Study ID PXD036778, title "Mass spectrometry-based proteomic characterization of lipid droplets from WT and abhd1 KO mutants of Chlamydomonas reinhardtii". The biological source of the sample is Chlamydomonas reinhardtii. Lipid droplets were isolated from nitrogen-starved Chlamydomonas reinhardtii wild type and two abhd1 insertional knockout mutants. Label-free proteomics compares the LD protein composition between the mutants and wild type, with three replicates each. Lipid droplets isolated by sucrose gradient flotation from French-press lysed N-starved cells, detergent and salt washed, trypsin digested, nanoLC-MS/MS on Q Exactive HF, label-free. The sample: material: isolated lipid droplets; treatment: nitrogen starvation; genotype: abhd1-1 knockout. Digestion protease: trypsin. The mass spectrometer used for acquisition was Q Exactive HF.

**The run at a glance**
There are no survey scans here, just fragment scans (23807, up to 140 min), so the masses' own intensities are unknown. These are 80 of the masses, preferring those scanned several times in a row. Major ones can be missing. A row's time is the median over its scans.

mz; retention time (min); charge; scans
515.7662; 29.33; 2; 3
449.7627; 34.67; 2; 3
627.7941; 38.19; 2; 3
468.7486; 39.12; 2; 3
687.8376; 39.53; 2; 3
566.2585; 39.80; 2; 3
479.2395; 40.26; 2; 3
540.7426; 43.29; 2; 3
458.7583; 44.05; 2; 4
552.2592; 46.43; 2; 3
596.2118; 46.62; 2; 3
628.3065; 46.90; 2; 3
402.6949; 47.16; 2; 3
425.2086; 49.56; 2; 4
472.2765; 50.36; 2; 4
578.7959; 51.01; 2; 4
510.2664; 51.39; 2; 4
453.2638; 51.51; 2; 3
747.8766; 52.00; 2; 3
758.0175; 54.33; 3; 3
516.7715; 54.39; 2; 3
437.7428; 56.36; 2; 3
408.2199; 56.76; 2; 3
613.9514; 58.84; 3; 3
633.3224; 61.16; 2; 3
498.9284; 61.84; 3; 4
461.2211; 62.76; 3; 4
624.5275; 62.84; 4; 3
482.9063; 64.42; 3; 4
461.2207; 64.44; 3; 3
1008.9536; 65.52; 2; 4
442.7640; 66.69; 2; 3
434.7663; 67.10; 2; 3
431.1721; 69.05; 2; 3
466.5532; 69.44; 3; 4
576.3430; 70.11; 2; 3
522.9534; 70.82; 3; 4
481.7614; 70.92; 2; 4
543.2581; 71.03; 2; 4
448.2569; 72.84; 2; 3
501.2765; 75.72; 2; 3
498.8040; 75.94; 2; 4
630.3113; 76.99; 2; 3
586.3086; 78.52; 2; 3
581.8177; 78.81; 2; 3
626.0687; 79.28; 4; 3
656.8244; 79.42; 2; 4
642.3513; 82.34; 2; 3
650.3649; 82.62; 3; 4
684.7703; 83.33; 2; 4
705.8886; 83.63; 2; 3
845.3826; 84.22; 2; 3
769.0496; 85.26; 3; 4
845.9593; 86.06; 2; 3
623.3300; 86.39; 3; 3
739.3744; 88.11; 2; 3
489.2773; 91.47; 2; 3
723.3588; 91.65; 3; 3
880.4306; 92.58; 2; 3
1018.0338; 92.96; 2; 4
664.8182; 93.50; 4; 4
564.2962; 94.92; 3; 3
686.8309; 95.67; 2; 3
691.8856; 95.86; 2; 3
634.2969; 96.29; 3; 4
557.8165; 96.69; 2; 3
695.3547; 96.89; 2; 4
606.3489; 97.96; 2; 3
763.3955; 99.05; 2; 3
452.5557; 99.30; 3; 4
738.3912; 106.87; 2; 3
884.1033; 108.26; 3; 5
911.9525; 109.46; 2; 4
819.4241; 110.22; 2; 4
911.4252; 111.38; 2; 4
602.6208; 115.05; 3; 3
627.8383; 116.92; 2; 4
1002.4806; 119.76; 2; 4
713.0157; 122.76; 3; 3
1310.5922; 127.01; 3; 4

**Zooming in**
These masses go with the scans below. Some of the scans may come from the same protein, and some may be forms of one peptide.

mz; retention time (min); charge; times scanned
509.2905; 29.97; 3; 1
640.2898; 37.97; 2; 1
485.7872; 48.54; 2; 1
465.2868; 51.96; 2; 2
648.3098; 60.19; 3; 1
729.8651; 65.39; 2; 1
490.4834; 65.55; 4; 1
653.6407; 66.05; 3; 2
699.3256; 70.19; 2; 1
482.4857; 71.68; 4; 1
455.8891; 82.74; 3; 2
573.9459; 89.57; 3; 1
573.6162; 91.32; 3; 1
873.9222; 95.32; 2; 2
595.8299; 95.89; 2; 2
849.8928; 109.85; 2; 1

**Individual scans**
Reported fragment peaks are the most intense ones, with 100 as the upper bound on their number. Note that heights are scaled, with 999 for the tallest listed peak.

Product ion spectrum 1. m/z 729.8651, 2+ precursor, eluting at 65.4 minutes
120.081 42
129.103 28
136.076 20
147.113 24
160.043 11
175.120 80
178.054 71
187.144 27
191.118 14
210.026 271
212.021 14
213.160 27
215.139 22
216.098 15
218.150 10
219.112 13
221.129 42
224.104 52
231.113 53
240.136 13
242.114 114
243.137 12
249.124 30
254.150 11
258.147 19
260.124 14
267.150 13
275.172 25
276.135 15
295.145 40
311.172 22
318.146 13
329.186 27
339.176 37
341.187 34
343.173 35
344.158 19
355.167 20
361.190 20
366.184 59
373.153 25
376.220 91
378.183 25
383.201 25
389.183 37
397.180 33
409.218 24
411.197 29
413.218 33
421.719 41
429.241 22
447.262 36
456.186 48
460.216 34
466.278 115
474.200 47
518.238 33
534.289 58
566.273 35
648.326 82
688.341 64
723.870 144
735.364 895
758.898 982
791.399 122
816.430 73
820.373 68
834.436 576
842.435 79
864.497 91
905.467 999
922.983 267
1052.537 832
Top candidate: ASTFFAVSNSATQK
Assignment confidence: firm, 99%
From: Uncharacterized protein (CHLRE_09g398700v5, A0A2K3DCZ6)
What each peak is: Imm-F (120.081) | y1-H2O (129.103) | y1 (147.113) | internal-FA-CO (191.118) | internal-FA (219.112) | internal-TF-CO (221.129) | internal-TF-H2O (231.113) | b3-H2O (242.114) | internal-TF (249.124) | y2-NH3 (258.147) | b3 (260.124) | internal-FF-CO (267.150) | y2 (275.172) | internal-FF (295.145) | internal-FFA (366.184) | y3 (376.220) | b4-H2O (389.183) | y4 (447.262) | y5 (534.289) | y6 (648.326) | y7 (735.364) | y8 (834.436) | y9 (905.467) | y10 (1052.537)

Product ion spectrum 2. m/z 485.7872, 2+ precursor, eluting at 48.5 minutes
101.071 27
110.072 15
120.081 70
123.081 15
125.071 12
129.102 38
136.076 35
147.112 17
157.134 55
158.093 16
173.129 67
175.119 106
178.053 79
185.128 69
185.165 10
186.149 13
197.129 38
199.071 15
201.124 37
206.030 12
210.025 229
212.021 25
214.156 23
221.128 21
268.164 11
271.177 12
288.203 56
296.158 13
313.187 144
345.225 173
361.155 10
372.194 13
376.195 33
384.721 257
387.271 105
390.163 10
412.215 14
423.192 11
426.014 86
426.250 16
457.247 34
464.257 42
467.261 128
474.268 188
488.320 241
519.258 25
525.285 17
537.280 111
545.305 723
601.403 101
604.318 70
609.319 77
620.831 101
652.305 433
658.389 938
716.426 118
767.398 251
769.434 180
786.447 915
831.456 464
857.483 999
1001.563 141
Top candidate: IAQLAEGIR
Assignment confidence: firm, 99%
From: glutamate-5-semialdehyde dehydrogenase (CHLRE_03g146527v5, A0A2K3DVH9)
What each peak is: Imm-Q (101.071) | a2 (157.134) | y1-NH3 (158.093) | y1 (175.119) | b2 (185.128) | y2-NH3 (271.177) | y2 (288.203) | b3-NH3 (296.158) | b3 (313.187) | y3 (345.225) | y7-H2O^2 (384.721) | y4 (474.268) | y5 (545.305) | b6-NH3 (609.319) | y6 (658.389) | y7 (786.447) | y8 (857.483)

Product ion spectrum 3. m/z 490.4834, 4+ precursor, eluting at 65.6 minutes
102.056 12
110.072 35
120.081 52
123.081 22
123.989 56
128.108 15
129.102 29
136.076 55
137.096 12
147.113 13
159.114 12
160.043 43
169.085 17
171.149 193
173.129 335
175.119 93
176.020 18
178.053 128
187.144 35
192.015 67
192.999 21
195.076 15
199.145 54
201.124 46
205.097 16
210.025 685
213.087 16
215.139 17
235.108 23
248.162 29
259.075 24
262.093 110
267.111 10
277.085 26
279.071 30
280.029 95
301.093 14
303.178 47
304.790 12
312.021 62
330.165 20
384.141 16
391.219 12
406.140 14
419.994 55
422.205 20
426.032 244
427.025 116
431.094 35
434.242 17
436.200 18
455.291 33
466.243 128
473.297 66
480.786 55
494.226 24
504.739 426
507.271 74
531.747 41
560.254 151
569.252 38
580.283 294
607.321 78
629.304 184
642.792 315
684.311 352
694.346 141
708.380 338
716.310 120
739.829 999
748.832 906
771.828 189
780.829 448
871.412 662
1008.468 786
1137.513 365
Top candidate: VVSIEM(+15.99)FEHM(+31.99)KNYQR
Assignment confidence: good, 85%
From: Uncharacterized protein (CHLRE_09g398700v5, A0A2K3DCZ6)
What each peak is: Imm-E (102.056) | Imm-H (110.072) | Imm-F (120.081) | Imm-Y (136.076) | a2 (171.149) | internal-SI-CO (173.129) | y1 (175.119) | b2 (199.145) | internal-SI (201.124) | internal-EM(+15.99)-H2O (259.075) | internal-EH (267.111) | internal-EM(+15.99) (277.085) | y2 (303.178) | internal-SIE (330.165) | y3 (466.243) | y7^2 (504.739) | y8-H2O^2 (560.254) | y4 (580.283) | y9^2 (642.792) | y10-CH4SO^2 (684.311) | y5 (708.380) | y10^2 (716.310) | y11-CH4SO^2 (748.832) | y11-H2O^2 (771.828) | y11^2 (780.829) | y6 (871.412) | y7 (1008.468) | y8 (1137.513)

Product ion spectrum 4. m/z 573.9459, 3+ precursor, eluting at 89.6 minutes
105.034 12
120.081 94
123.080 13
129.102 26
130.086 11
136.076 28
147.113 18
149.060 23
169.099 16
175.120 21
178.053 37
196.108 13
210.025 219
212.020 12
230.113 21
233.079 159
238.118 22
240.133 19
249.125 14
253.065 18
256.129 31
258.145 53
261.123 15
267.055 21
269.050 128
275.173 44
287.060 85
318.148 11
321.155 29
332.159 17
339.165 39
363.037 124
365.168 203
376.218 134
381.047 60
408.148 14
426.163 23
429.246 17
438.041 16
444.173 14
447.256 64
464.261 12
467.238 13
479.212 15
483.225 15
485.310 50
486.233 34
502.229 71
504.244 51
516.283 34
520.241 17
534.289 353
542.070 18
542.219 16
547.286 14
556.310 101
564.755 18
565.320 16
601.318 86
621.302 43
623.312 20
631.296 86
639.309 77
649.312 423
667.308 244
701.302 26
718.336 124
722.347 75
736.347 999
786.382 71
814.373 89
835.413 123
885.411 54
Compared with scan 1, the neutral mass is about 261.10 Da heavier. The peaks in common include scan 1's y1, y2, y3, y4 and y5.
Top candidate: YPASTFFAVSN(+0.98)SATQK
Assignment confidence: firm, 99%
From: Uncharacterized protein (CHLRE_09g398700v5, A0A2K3DCZ6)
What each peak is: Imm-F (120.081) | y1-H2O (129.102) | y1-NH3 (130.086) | Imm-Y (136.076) | y1 (147.113) | internal-PA (169.099) | internal-TQ (230.113) | internal-PAS-H2O (238.118) | internal-TF (249.125) | internal-PAS (256.129) | y2-NH3 (258.145) | b2 (261.123) | y2 (275.173) | b3 (332.159) | y3 (376.218) | y4-H2O (429.246) | y4 (447.256) | internal-STFF (483.225) | b5-H2O (502.229) | internal-PASTF (504.244) | y5-H2O (516.283) | b5 (520.241) | y5 (534.289) | y6-H2O (631.296) | a6 (639.309) | y6 (649.312) | b6 (667.308) | y7-H2O (718.336) | y7 (736.347) | a7 (786.382) | b7 (814.373) | y8 (835.413) | b8 (885.411)

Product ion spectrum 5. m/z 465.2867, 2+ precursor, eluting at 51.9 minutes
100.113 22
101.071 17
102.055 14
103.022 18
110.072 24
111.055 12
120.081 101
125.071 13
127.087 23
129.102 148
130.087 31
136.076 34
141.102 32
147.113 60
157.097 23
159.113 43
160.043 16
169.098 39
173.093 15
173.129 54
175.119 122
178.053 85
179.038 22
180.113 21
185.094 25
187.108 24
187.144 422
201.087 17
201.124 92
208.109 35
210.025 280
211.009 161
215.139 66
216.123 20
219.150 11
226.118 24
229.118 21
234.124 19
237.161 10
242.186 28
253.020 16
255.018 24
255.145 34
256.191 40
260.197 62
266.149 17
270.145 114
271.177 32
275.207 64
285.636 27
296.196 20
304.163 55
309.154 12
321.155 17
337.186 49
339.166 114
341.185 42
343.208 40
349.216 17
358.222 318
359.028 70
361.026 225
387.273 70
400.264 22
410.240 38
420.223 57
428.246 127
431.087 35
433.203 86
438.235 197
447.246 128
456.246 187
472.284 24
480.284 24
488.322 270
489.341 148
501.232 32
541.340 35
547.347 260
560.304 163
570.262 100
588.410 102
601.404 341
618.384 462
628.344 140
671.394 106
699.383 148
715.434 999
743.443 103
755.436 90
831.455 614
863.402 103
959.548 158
Top candidate: TLPATSVLK
Assignment confidence: firm, 99%
From: TLC domain-containing protein (CHLRE_09g401100v5, A0A2K3DCT3)
What each peak is: y1-H2O (129.102) | y1-NH3 (130.087) | y1 (147.113) | a2 (187.144) | b2 (215.139) | y2-H2O (242.186) | y2 (260.197) | internal-PAT (270.145) | y7-H2O^2 (349.216) | y7^2 (358.222) | internal-PATSV (456.246) | y5 (547.347) | y6 (618.384) | y7 (715.434)

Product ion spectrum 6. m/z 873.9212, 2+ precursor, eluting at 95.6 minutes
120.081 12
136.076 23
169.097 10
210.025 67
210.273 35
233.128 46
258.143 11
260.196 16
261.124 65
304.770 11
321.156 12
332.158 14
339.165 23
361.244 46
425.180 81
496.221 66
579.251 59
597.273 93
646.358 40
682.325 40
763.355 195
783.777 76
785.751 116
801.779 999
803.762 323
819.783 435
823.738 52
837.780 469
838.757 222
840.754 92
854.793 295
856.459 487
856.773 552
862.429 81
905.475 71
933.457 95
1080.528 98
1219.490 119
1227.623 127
Top candidate: YPASTFFAVSNS(+27.99)ATQK
Assignment confidence: speculative, 15%
Competing matches: YPASTFFAVS(+27.99)NSATQK - speculative, 15%; YPASTFFAVSNSATQK(+27.99) - speculative, 5%
The fragments leave the site open.
From: Uncharacterized protein (CHLRE_09g398700v5, A0A2K3DCZ6), if the peptide is right
What each peak is (first sequence): Imm-F (120.081) | Imm-Y (136.076) | a2 (233.128) | y2-NH3 (258.143) | b2 (261.124) | b3 (332.158) | y7 (763.355) | y8 (862.429) | y9 (933.457) | y10 (1080.528) | y11 (1227.623)

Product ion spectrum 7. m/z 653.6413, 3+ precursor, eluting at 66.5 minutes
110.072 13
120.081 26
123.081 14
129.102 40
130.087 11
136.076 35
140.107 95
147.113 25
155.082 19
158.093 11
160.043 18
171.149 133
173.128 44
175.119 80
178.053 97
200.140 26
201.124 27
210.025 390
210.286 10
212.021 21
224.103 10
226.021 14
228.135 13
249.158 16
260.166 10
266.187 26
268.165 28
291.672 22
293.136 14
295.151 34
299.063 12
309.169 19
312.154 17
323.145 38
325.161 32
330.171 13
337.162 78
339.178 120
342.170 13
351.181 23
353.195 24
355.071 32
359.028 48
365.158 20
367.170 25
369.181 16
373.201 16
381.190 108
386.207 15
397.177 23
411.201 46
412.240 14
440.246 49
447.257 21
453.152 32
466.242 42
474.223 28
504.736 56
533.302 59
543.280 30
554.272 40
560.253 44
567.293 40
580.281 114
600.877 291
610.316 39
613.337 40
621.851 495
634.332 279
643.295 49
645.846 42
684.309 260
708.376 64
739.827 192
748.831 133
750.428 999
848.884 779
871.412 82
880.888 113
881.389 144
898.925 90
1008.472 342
The same neutral mass as scan 3, in a different charge state. The peaks in common include scan 3's y1, y3, y4, y5, y6, y7 and y7^2.
Top candidate: VVSIEM(+15.99)FEHM(+31.99)KNYQR
Assignment confidence: good, 90%
From: Uncharacterized protein (CHLRE_09g398700v5, A0A2K3DCZ6)
What each peak is: Imm-H (110.072) | Imm-F (120.081) | Imm-Y (136.076) | y1-NH3 (158.093) | a2 (171.149) | y1 (175.119) | b3-H2O (268.165) | y3 (466.242) | y7^2 (504.736) | y8-H2O^2 (560.253) | y4 (580.281) | y5 (708.376) | y6 (871.412) | y13^2 (880.888) | y13^2 iso1 (881.389) | y7 (1008.472)

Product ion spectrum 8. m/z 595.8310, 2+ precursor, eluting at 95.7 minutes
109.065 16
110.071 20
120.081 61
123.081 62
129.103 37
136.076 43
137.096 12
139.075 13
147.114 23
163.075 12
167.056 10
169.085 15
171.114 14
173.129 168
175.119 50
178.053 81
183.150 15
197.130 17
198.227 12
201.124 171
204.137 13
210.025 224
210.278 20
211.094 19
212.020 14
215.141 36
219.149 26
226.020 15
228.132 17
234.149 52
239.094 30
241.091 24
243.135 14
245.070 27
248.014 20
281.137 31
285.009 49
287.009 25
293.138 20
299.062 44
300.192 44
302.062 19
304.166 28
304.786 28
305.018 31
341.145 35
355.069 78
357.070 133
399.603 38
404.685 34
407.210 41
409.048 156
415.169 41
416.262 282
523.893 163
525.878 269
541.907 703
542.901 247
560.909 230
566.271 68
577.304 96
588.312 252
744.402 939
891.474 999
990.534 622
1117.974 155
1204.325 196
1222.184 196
Top candidate: SIVFGVGDAGLR
Assignment confidence: firm, 99%
From: Uncharacterized protein (CHLRE_03g170350v5, A0A2K3DX15)
What each peak is: Imm-F (120.081) | internal-GL (171.114) | a2 (173.129) | y1 (175.119) | b2 (201.124) | b3 (300.192) | internal-VFG (304.166) | y4 (416.262) | y6 (588.312) | y8 (744.402) | y9 (891.474) | y10 (990.534)

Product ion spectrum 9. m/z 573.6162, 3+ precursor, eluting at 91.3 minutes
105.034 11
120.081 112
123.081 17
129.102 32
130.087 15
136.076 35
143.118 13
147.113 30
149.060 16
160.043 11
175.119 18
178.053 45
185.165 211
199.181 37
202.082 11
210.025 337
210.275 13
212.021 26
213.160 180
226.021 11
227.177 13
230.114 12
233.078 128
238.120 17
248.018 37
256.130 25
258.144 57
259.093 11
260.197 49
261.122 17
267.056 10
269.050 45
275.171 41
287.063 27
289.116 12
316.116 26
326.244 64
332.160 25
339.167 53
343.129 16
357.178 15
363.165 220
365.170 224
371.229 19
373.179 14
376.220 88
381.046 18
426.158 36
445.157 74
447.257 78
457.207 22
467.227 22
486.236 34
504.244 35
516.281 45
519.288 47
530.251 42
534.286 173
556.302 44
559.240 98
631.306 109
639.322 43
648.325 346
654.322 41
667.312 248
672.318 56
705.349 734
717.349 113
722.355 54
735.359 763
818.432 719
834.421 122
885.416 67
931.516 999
Relative to scan 4, the neutral mass is about 0.99 Da lighter. Recurring here: that scan's b3, b6, b8, y1, y2, y3, y4 and y5. Moved by the same mass: scan 4's y6 to 648.325, y7 to 735.359, y8 to 834.421.
Top candidate: YPASTFFAVSNSATQK
Assignment confidence: firm, 99%
From: Uncharacterized protein (CHLRE_09g398700v5, A0A2K3DCZ6)
What each peak is: Imm-F (120.081) | y1-H2O (129.102) | y1-NH3 (130.087) | Imm-Y (136.076) | y1 (147.113) | internal-PAS-H2O (238.120) | internal-PAS (256.130) | y2-NH3 (258.144) | b2 (261.122) | y2 (275.171) | internal-SNS (289.116) | b3 (332.160) | internal-PAST (357.178) | y3 (376.220) | y4 (447.257) | internal-TFFA (467.227) | internal-PASTF (504.244) | y5-H2O (516.281) | y5 (534.286) | y6-NH3 (631.306) | y6 (648.325) | b6 (667.312) | y7-H2O (717.349) | y7 (735.359) | y8 (834.421) | b8 (885.416)

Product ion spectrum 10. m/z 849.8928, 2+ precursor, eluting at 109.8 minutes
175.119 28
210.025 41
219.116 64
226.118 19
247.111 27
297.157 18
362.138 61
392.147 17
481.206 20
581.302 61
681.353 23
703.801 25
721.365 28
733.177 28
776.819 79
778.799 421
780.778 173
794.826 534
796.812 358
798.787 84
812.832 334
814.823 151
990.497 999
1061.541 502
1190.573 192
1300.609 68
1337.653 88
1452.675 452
Top candidate: M(+15.99)VDFEAPTANGLFDR
Assignment confidence: firm, 99%
From: Uncharacterized protein (CHLRE_09g398700v5, A0A2K3DCZ6)
What each peak is: y1 (175.119) | a2 (219.116) | b2 (247.111) | b3 (362.138) | internal-DFE (392.147) | y6 (721.365) | y9 (990.497) | y10 (1061.541) | y11 (1190.573) | y12 (1337.653) | y13 (1452.675)

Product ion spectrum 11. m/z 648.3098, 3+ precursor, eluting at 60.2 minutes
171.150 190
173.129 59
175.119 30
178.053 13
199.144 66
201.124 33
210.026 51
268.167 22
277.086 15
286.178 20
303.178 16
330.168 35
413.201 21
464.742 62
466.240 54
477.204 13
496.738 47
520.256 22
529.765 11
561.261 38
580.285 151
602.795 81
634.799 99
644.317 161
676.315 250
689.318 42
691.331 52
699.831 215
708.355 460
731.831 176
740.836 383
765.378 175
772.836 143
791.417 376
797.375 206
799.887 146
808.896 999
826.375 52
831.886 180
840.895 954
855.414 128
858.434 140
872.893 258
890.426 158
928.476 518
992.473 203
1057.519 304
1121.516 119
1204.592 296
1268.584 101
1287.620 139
Relative to scan 7, the neutral mass is about 15.99 Da lighter. Shared peaks include scan 7's y1, y3 and y4. Shifted by that mass, divided by the ion's charge: scan 7's y6 to 855.414, y7 to 992.473, y7^2 to 496.738, y13^2 to 872.893.
Top candidate: VVSIEM(+15.99)FEHM(+15.99)KNYQR
Assignment confidence: firm, 99%
From: Uncharacterized protein (CHLRE_09g398700v5, A0A2K3DCZ6)
What each peak is: a2 (171.150) | y1 (175.119) | b2 (199.144) | b3-H2O (268.167) | b3 (286.178) | y2 (303.178) | y7-CH4SO^2 (464.742) | y3 (466.240) | y7^2 (496.738) | y8^2 (561.261) | y4 (580.285) | y9-CH4SO^2 (602.795) | y9^2 (634.799) | y11-CH4SO^2 (740.836) | y11^2 (772.836) | y6-CH4SO (791.417) | y13-CH4SO^2 (840.895) | y6 (855.414) | y13^2 (872.893) | y7-CH4SO (928.476) | y7 (992.473) | y8-CH4SO (1057.519) | y8 (1121.516) | y9-CH4SO (1204.592) | y9 (1268.584)

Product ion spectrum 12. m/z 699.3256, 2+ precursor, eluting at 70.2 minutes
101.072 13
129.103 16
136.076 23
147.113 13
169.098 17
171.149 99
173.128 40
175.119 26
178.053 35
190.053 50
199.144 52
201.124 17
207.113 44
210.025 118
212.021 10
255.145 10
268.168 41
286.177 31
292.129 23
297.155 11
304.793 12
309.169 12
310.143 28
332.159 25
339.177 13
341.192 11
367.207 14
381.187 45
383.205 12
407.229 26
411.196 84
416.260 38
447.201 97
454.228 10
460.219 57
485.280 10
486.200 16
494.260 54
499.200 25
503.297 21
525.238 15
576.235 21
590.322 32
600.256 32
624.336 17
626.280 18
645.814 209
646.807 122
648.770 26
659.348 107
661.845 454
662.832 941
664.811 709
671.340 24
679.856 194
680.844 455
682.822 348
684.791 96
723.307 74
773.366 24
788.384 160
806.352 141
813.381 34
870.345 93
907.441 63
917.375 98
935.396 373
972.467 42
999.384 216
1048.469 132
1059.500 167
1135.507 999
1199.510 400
Top candidate: VVSIEM(+15.99)FEHM(+31.99)K
Assignment confidence: tentative, 40%
From: Uncharacterized protein (CHLRE_09g398700v5, A0A2K3DCZ6), if the peptide is right
What each peak is: y1-H2O (129.103) | y1 (147.113) | a2 (171.149) | b2 (199.144) | b3-H2O (268.168) | b3 (286.177) | y2 (310.143) | y3 (447.201) | y4 (576.235) | y9^2 (600.256) | b10^2 (626.280) | y5 (723.307) | y6-CH4SO (806.352) | y6 (870.345) | y7-CH4SO (935.396) | y7 (999.384) | y8-CH4SO (1048.469) | y9-CH4SO (1135.507) | y9 (1199.510)

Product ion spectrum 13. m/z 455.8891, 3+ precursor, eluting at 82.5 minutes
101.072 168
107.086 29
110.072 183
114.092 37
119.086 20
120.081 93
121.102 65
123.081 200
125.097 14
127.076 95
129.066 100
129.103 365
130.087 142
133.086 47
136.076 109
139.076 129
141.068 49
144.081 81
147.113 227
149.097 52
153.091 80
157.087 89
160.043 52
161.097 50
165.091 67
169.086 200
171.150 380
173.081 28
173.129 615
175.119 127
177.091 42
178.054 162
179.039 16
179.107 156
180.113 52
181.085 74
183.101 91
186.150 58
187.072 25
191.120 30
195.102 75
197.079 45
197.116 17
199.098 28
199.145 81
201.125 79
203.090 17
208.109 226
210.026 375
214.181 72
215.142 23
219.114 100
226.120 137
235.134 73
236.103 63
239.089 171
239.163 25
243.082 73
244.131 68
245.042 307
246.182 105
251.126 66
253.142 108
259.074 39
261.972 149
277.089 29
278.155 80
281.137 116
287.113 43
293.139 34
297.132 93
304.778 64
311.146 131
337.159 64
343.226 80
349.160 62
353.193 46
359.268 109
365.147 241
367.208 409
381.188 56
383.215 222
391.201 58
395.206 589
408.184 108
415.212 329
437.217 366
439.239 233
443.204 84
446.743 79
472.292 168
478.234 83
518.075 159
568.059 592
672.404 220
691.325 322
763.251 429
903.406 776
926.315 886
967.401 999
Relative to scan 11, the neutral mass is about 577.26 Da lighter. Recurring here: that scan's b2. Shifted by that mass, divided by the ion's charge: that scan's y6 to 278.155 (y2 here), y7 to 415.212 (y3 here), y7^2 to 208.109 (y3^2 here), y9 to 691.325 (y5 here).
Top candidate: VVSIEM(+15.99)FEHMK
Assignment confidence: firm, 99%
From: Uncharacterized protein (CHLRE_09g398700v5, A0A2K3DCZ6)
What each peak is: Imm-H (110.072) | Imm-F (120.081) | y1-H2O (129.103) | y1-NH3 (130.087) | y1 (147.113) | a2 (171.150) | b2 (199.145) | y3^2 (208.109) | y2 (278.155) | y5-H2O^2 (337.159) | y3 (415.212) | y5 (691.325) | y7-CH4SO (903.406) | y7 (967.401)

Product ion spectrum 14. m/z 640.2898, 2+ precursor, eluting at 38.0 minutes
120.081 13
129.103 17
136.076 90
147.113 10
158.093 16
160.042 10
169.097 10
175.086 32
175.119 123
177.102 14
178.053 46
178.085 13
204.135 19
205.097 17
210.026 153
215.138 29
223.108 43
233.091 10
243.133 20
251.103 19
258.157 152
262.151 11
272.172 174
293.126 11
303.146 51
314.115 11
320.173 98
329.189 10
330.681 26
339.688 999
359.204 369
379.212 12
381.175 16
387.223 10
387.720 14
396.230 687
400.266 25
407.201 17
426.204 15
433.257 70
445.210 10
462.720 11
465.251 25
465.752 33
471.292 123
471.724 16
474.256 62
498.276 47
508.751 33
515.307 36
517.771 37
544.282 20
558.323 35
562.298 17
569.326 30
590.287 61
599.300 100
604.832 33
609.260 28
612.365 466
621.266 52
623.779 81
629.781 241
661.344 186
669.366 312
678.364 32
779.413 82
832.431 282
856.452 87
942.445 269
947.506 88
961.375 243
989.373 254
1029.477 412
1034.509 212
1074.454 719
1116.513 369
Top candidate: YSSC(+47.98)LYRSPR
Assignment confidence: good, 90%
From: Uncharacterized protein (CHLRE_09g398700v5, A0A2K3DCZ6)
What each peak is: Imm-Y (136.076) | y1-NH3 (158.093) | y1 (175.119) | a2 (223.108) | b2-H2O (233.091) | b2 (251.103) | y2 (272.172) | internal-YR (320.173) | y5-H2O^2 (330.681) | y5^2 (339.688) | y3 (359.204) | y6-H2O^2 (387.223) | y6-NH3^2 (387.720) | y6^2 (396.230) | internal-YRS (407.201) | internal-LYR (433.257) | y7-H2O^2 (462.720) | y7^2 (471.724) | y4-NH3 (498.276) | y4 (515.307) | y5-NH3 (661.344) | y5 (678.364) | y7 (942.445) | y8 (1029.477) | y9 (1116.513)

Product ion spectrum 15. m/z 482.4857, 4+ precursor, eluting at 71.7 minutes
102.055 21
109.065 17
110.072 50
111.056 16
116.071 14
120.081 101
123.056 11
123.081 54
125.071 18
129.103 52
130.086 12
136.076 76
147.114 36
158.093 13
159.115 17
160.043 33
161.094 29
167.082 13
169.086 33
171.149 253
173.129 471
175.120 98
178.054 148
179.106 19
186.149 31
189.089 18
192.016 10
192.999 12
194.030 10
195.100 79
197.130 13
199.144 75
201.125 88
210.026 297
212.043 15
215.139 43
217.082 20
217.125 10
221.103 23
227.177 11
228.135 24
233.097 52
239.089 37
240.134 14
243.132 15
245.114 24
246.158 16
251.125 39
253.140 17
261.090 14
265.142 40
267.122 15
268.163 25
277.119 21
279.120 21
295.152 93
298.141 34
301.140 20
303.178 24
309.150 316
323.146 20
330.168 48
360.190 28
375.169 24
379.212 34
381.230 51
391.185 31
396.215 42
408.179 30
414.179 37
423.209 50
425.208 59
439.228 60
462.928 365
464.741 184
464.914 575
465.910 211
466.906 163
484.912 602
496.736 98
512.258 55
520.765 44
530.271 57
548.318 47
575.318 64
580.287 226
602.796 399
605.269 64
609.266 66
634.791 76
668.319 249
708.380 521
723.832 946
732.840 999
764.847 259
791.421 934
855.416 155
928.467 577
Compared with scan 11, the neutral mass is about 15.99 Da lighter. Shared peaks include that scan's b2, y1, y2, y4, y6, y7^2 and y9^2. Shifted by that mass, divided by the ion's charge: scan 11's y11^2 to 764.847.
Top candidate: VVSIEMFEHM(+15.99)KNYQR
Assignment confidence: firm, 99%
From: Uncharacterized protein (CHLRE_09g398700v5, A0A2K3DCZ6)
What each peak is: Imm-E (102.055) | Imm-H (110.072) | Imm-F (120.081) | Imm-Y (136.076) | y1-NH3 (158.093) | a2 (171.149) | y1 (175.120) | b2 (199.144) | b3-H2O (268.163) | y2 (303.178) | y7-CH4SO^2 (464.741) | y7^2 (496.736) | y4 (580.287) | y9-CH4SO^2 (602.796) | y9^2 (634.791) | y5 (708.380) | y11-CH4SO^2 (732.840) | y11^2 (764.847) | y6-CH4SO (791.421) | y6 (855.416)

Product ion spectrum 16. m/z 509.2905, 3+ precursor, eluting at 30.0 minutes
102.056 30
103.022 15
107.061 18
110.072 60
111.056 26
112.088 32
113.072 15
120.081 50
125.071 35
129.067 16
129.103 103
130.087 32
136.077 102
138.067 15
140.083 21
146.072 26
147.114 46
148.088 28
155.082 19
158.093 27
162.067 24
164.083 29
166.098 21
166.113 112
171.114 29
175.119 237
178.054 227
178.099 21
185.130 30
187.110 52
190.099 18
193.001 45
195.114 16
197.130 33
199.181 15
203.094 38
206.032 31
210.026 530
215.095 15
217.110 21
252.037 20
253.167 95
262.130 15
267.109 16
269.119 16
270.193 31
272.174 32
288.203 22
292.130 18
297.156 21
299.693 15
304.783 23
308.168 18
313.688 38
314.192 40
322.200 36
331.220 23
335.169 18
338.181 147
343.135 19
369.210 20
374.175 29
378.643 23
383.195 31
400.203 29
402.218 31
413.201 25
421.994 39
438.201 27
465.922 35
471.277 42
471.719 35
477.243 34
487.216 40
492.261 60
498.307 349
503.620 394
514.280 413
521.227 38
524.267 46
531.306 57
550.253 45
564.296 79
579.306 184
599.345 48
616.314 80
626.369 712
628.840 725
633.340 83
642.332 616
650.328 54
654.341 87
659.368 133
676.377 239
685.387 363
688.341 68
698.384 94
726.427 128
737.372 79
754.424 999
Top candidate: LRVEQQIQAERR
Assignment confidence: firm, 99%
From: AAA+ ATPase domain-containing protein (CHLRE_03g144967v5, A0A2K3DV76)
What each peak is: Imm-E (102.056) | Imm-R-NH3 (112.088) | y1-NH3 (158.093) | y2^2 (166.113) | y1 (175.119) | b2-NH3 (253.167) | b2 (270.193) | b5^2 (313.688) | y2-NH3 (314.192) | y2 (331.220) | b4 (498.307) | parent-NH3^3 (503.620) | y4-NH3 (514.280) | y4 (531.306) | y9^2 (579.306) | b5 (626.369) | y10^2 (628.840) | y5-NH3 (642.332) | y5 (659.368) | b11^2 (676.377) | y11-NH3^2 (698.384) | a6 (726.427) | b6 (754.424)

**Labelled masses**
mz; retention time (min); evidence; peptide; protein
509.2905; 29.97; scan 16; LRVEQQIQAERR; AAA+ ATPase domain-containing protein (A0A2K3DV76)
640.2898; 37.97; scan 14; YSSC(+47.98)LYRSPR; Uncharacterized protein (A0A2K3DCZ6)
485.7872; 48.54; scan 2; IAQLAEGIR; glutamate-5-semialdehyde dehydrogenase (A0A2K3DVH9)
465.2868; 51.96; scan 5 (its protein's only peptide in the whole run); TLPATSVLK; TLC domain-containing protein (A0A2K3DCT3) (rests on one peptide)
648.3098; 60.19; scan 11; VVSIEM(+15.99)FEHM(+15.99)KNYQR; Uncharacterized protein (A0A2K3DCZ6)
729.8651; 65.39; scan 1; ASTFFAVSNSATQK; Uncharacterized protein (A0A2K3DCZ6)
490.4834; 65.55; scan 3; VVSIEM(+15.99)FEHM(+31.99)KNYQR; Uncharacterized protein (A0A2K3DCZ6)
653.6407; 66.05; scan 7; VVSIEM(+15.99)FEHM(+31.99)KNYQR; Uncharacterized protein (A0A2K3DCZ6)
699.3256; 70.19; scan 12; VVSIEM(+15.99)FEHM(+31.99)K (only a guess); Uncharacterized protein (A0A2K3DCZ6), if the peptide is right
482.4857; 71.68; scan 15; VVSIEMFEHM(+15.99)KNYQR; Uncharacterized protein (A0A2K3DCZ6)
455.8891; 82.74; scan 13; VVSIEM(+15.99)FEHMK; Uncharacterized protein (A0A2K3DCZ6)
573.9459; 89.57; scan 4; YPASTFFAVSN(+0.98)SATQK; Uncharacterized protein (A0A2K3DCZ6)
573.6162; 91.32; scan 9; YPASTFFAVSNSATQK; Uncharacterized protein (A0A2K3DCZ6)
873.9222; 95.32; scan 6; YPASTFFAVSNS(+27.99)ATQK (only a guess); Uncharacterized protein (A0A2K3DCZ6), if the peptide is right
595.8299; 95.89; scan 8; SIVFGVGDAGLR; Uncharacterized protein (A0A2K3DX15)
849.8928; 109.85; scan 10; M(+15.99)VDFEAPTANGLFDR; Uncharacterized protein (A0A2K3DCZ6)

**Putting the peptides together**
- Scans 1, 3, 4, 7, 9, 10, 11, 13, 14 and 15: 6 peptides of Uncharacterized protein (CHLRE_09g398700v5, A0A2K3DCZ6). These scans cover residues 107-116, 160-175 and 197-226 of its 370 residues. Scans 6 and 12 may belong here too.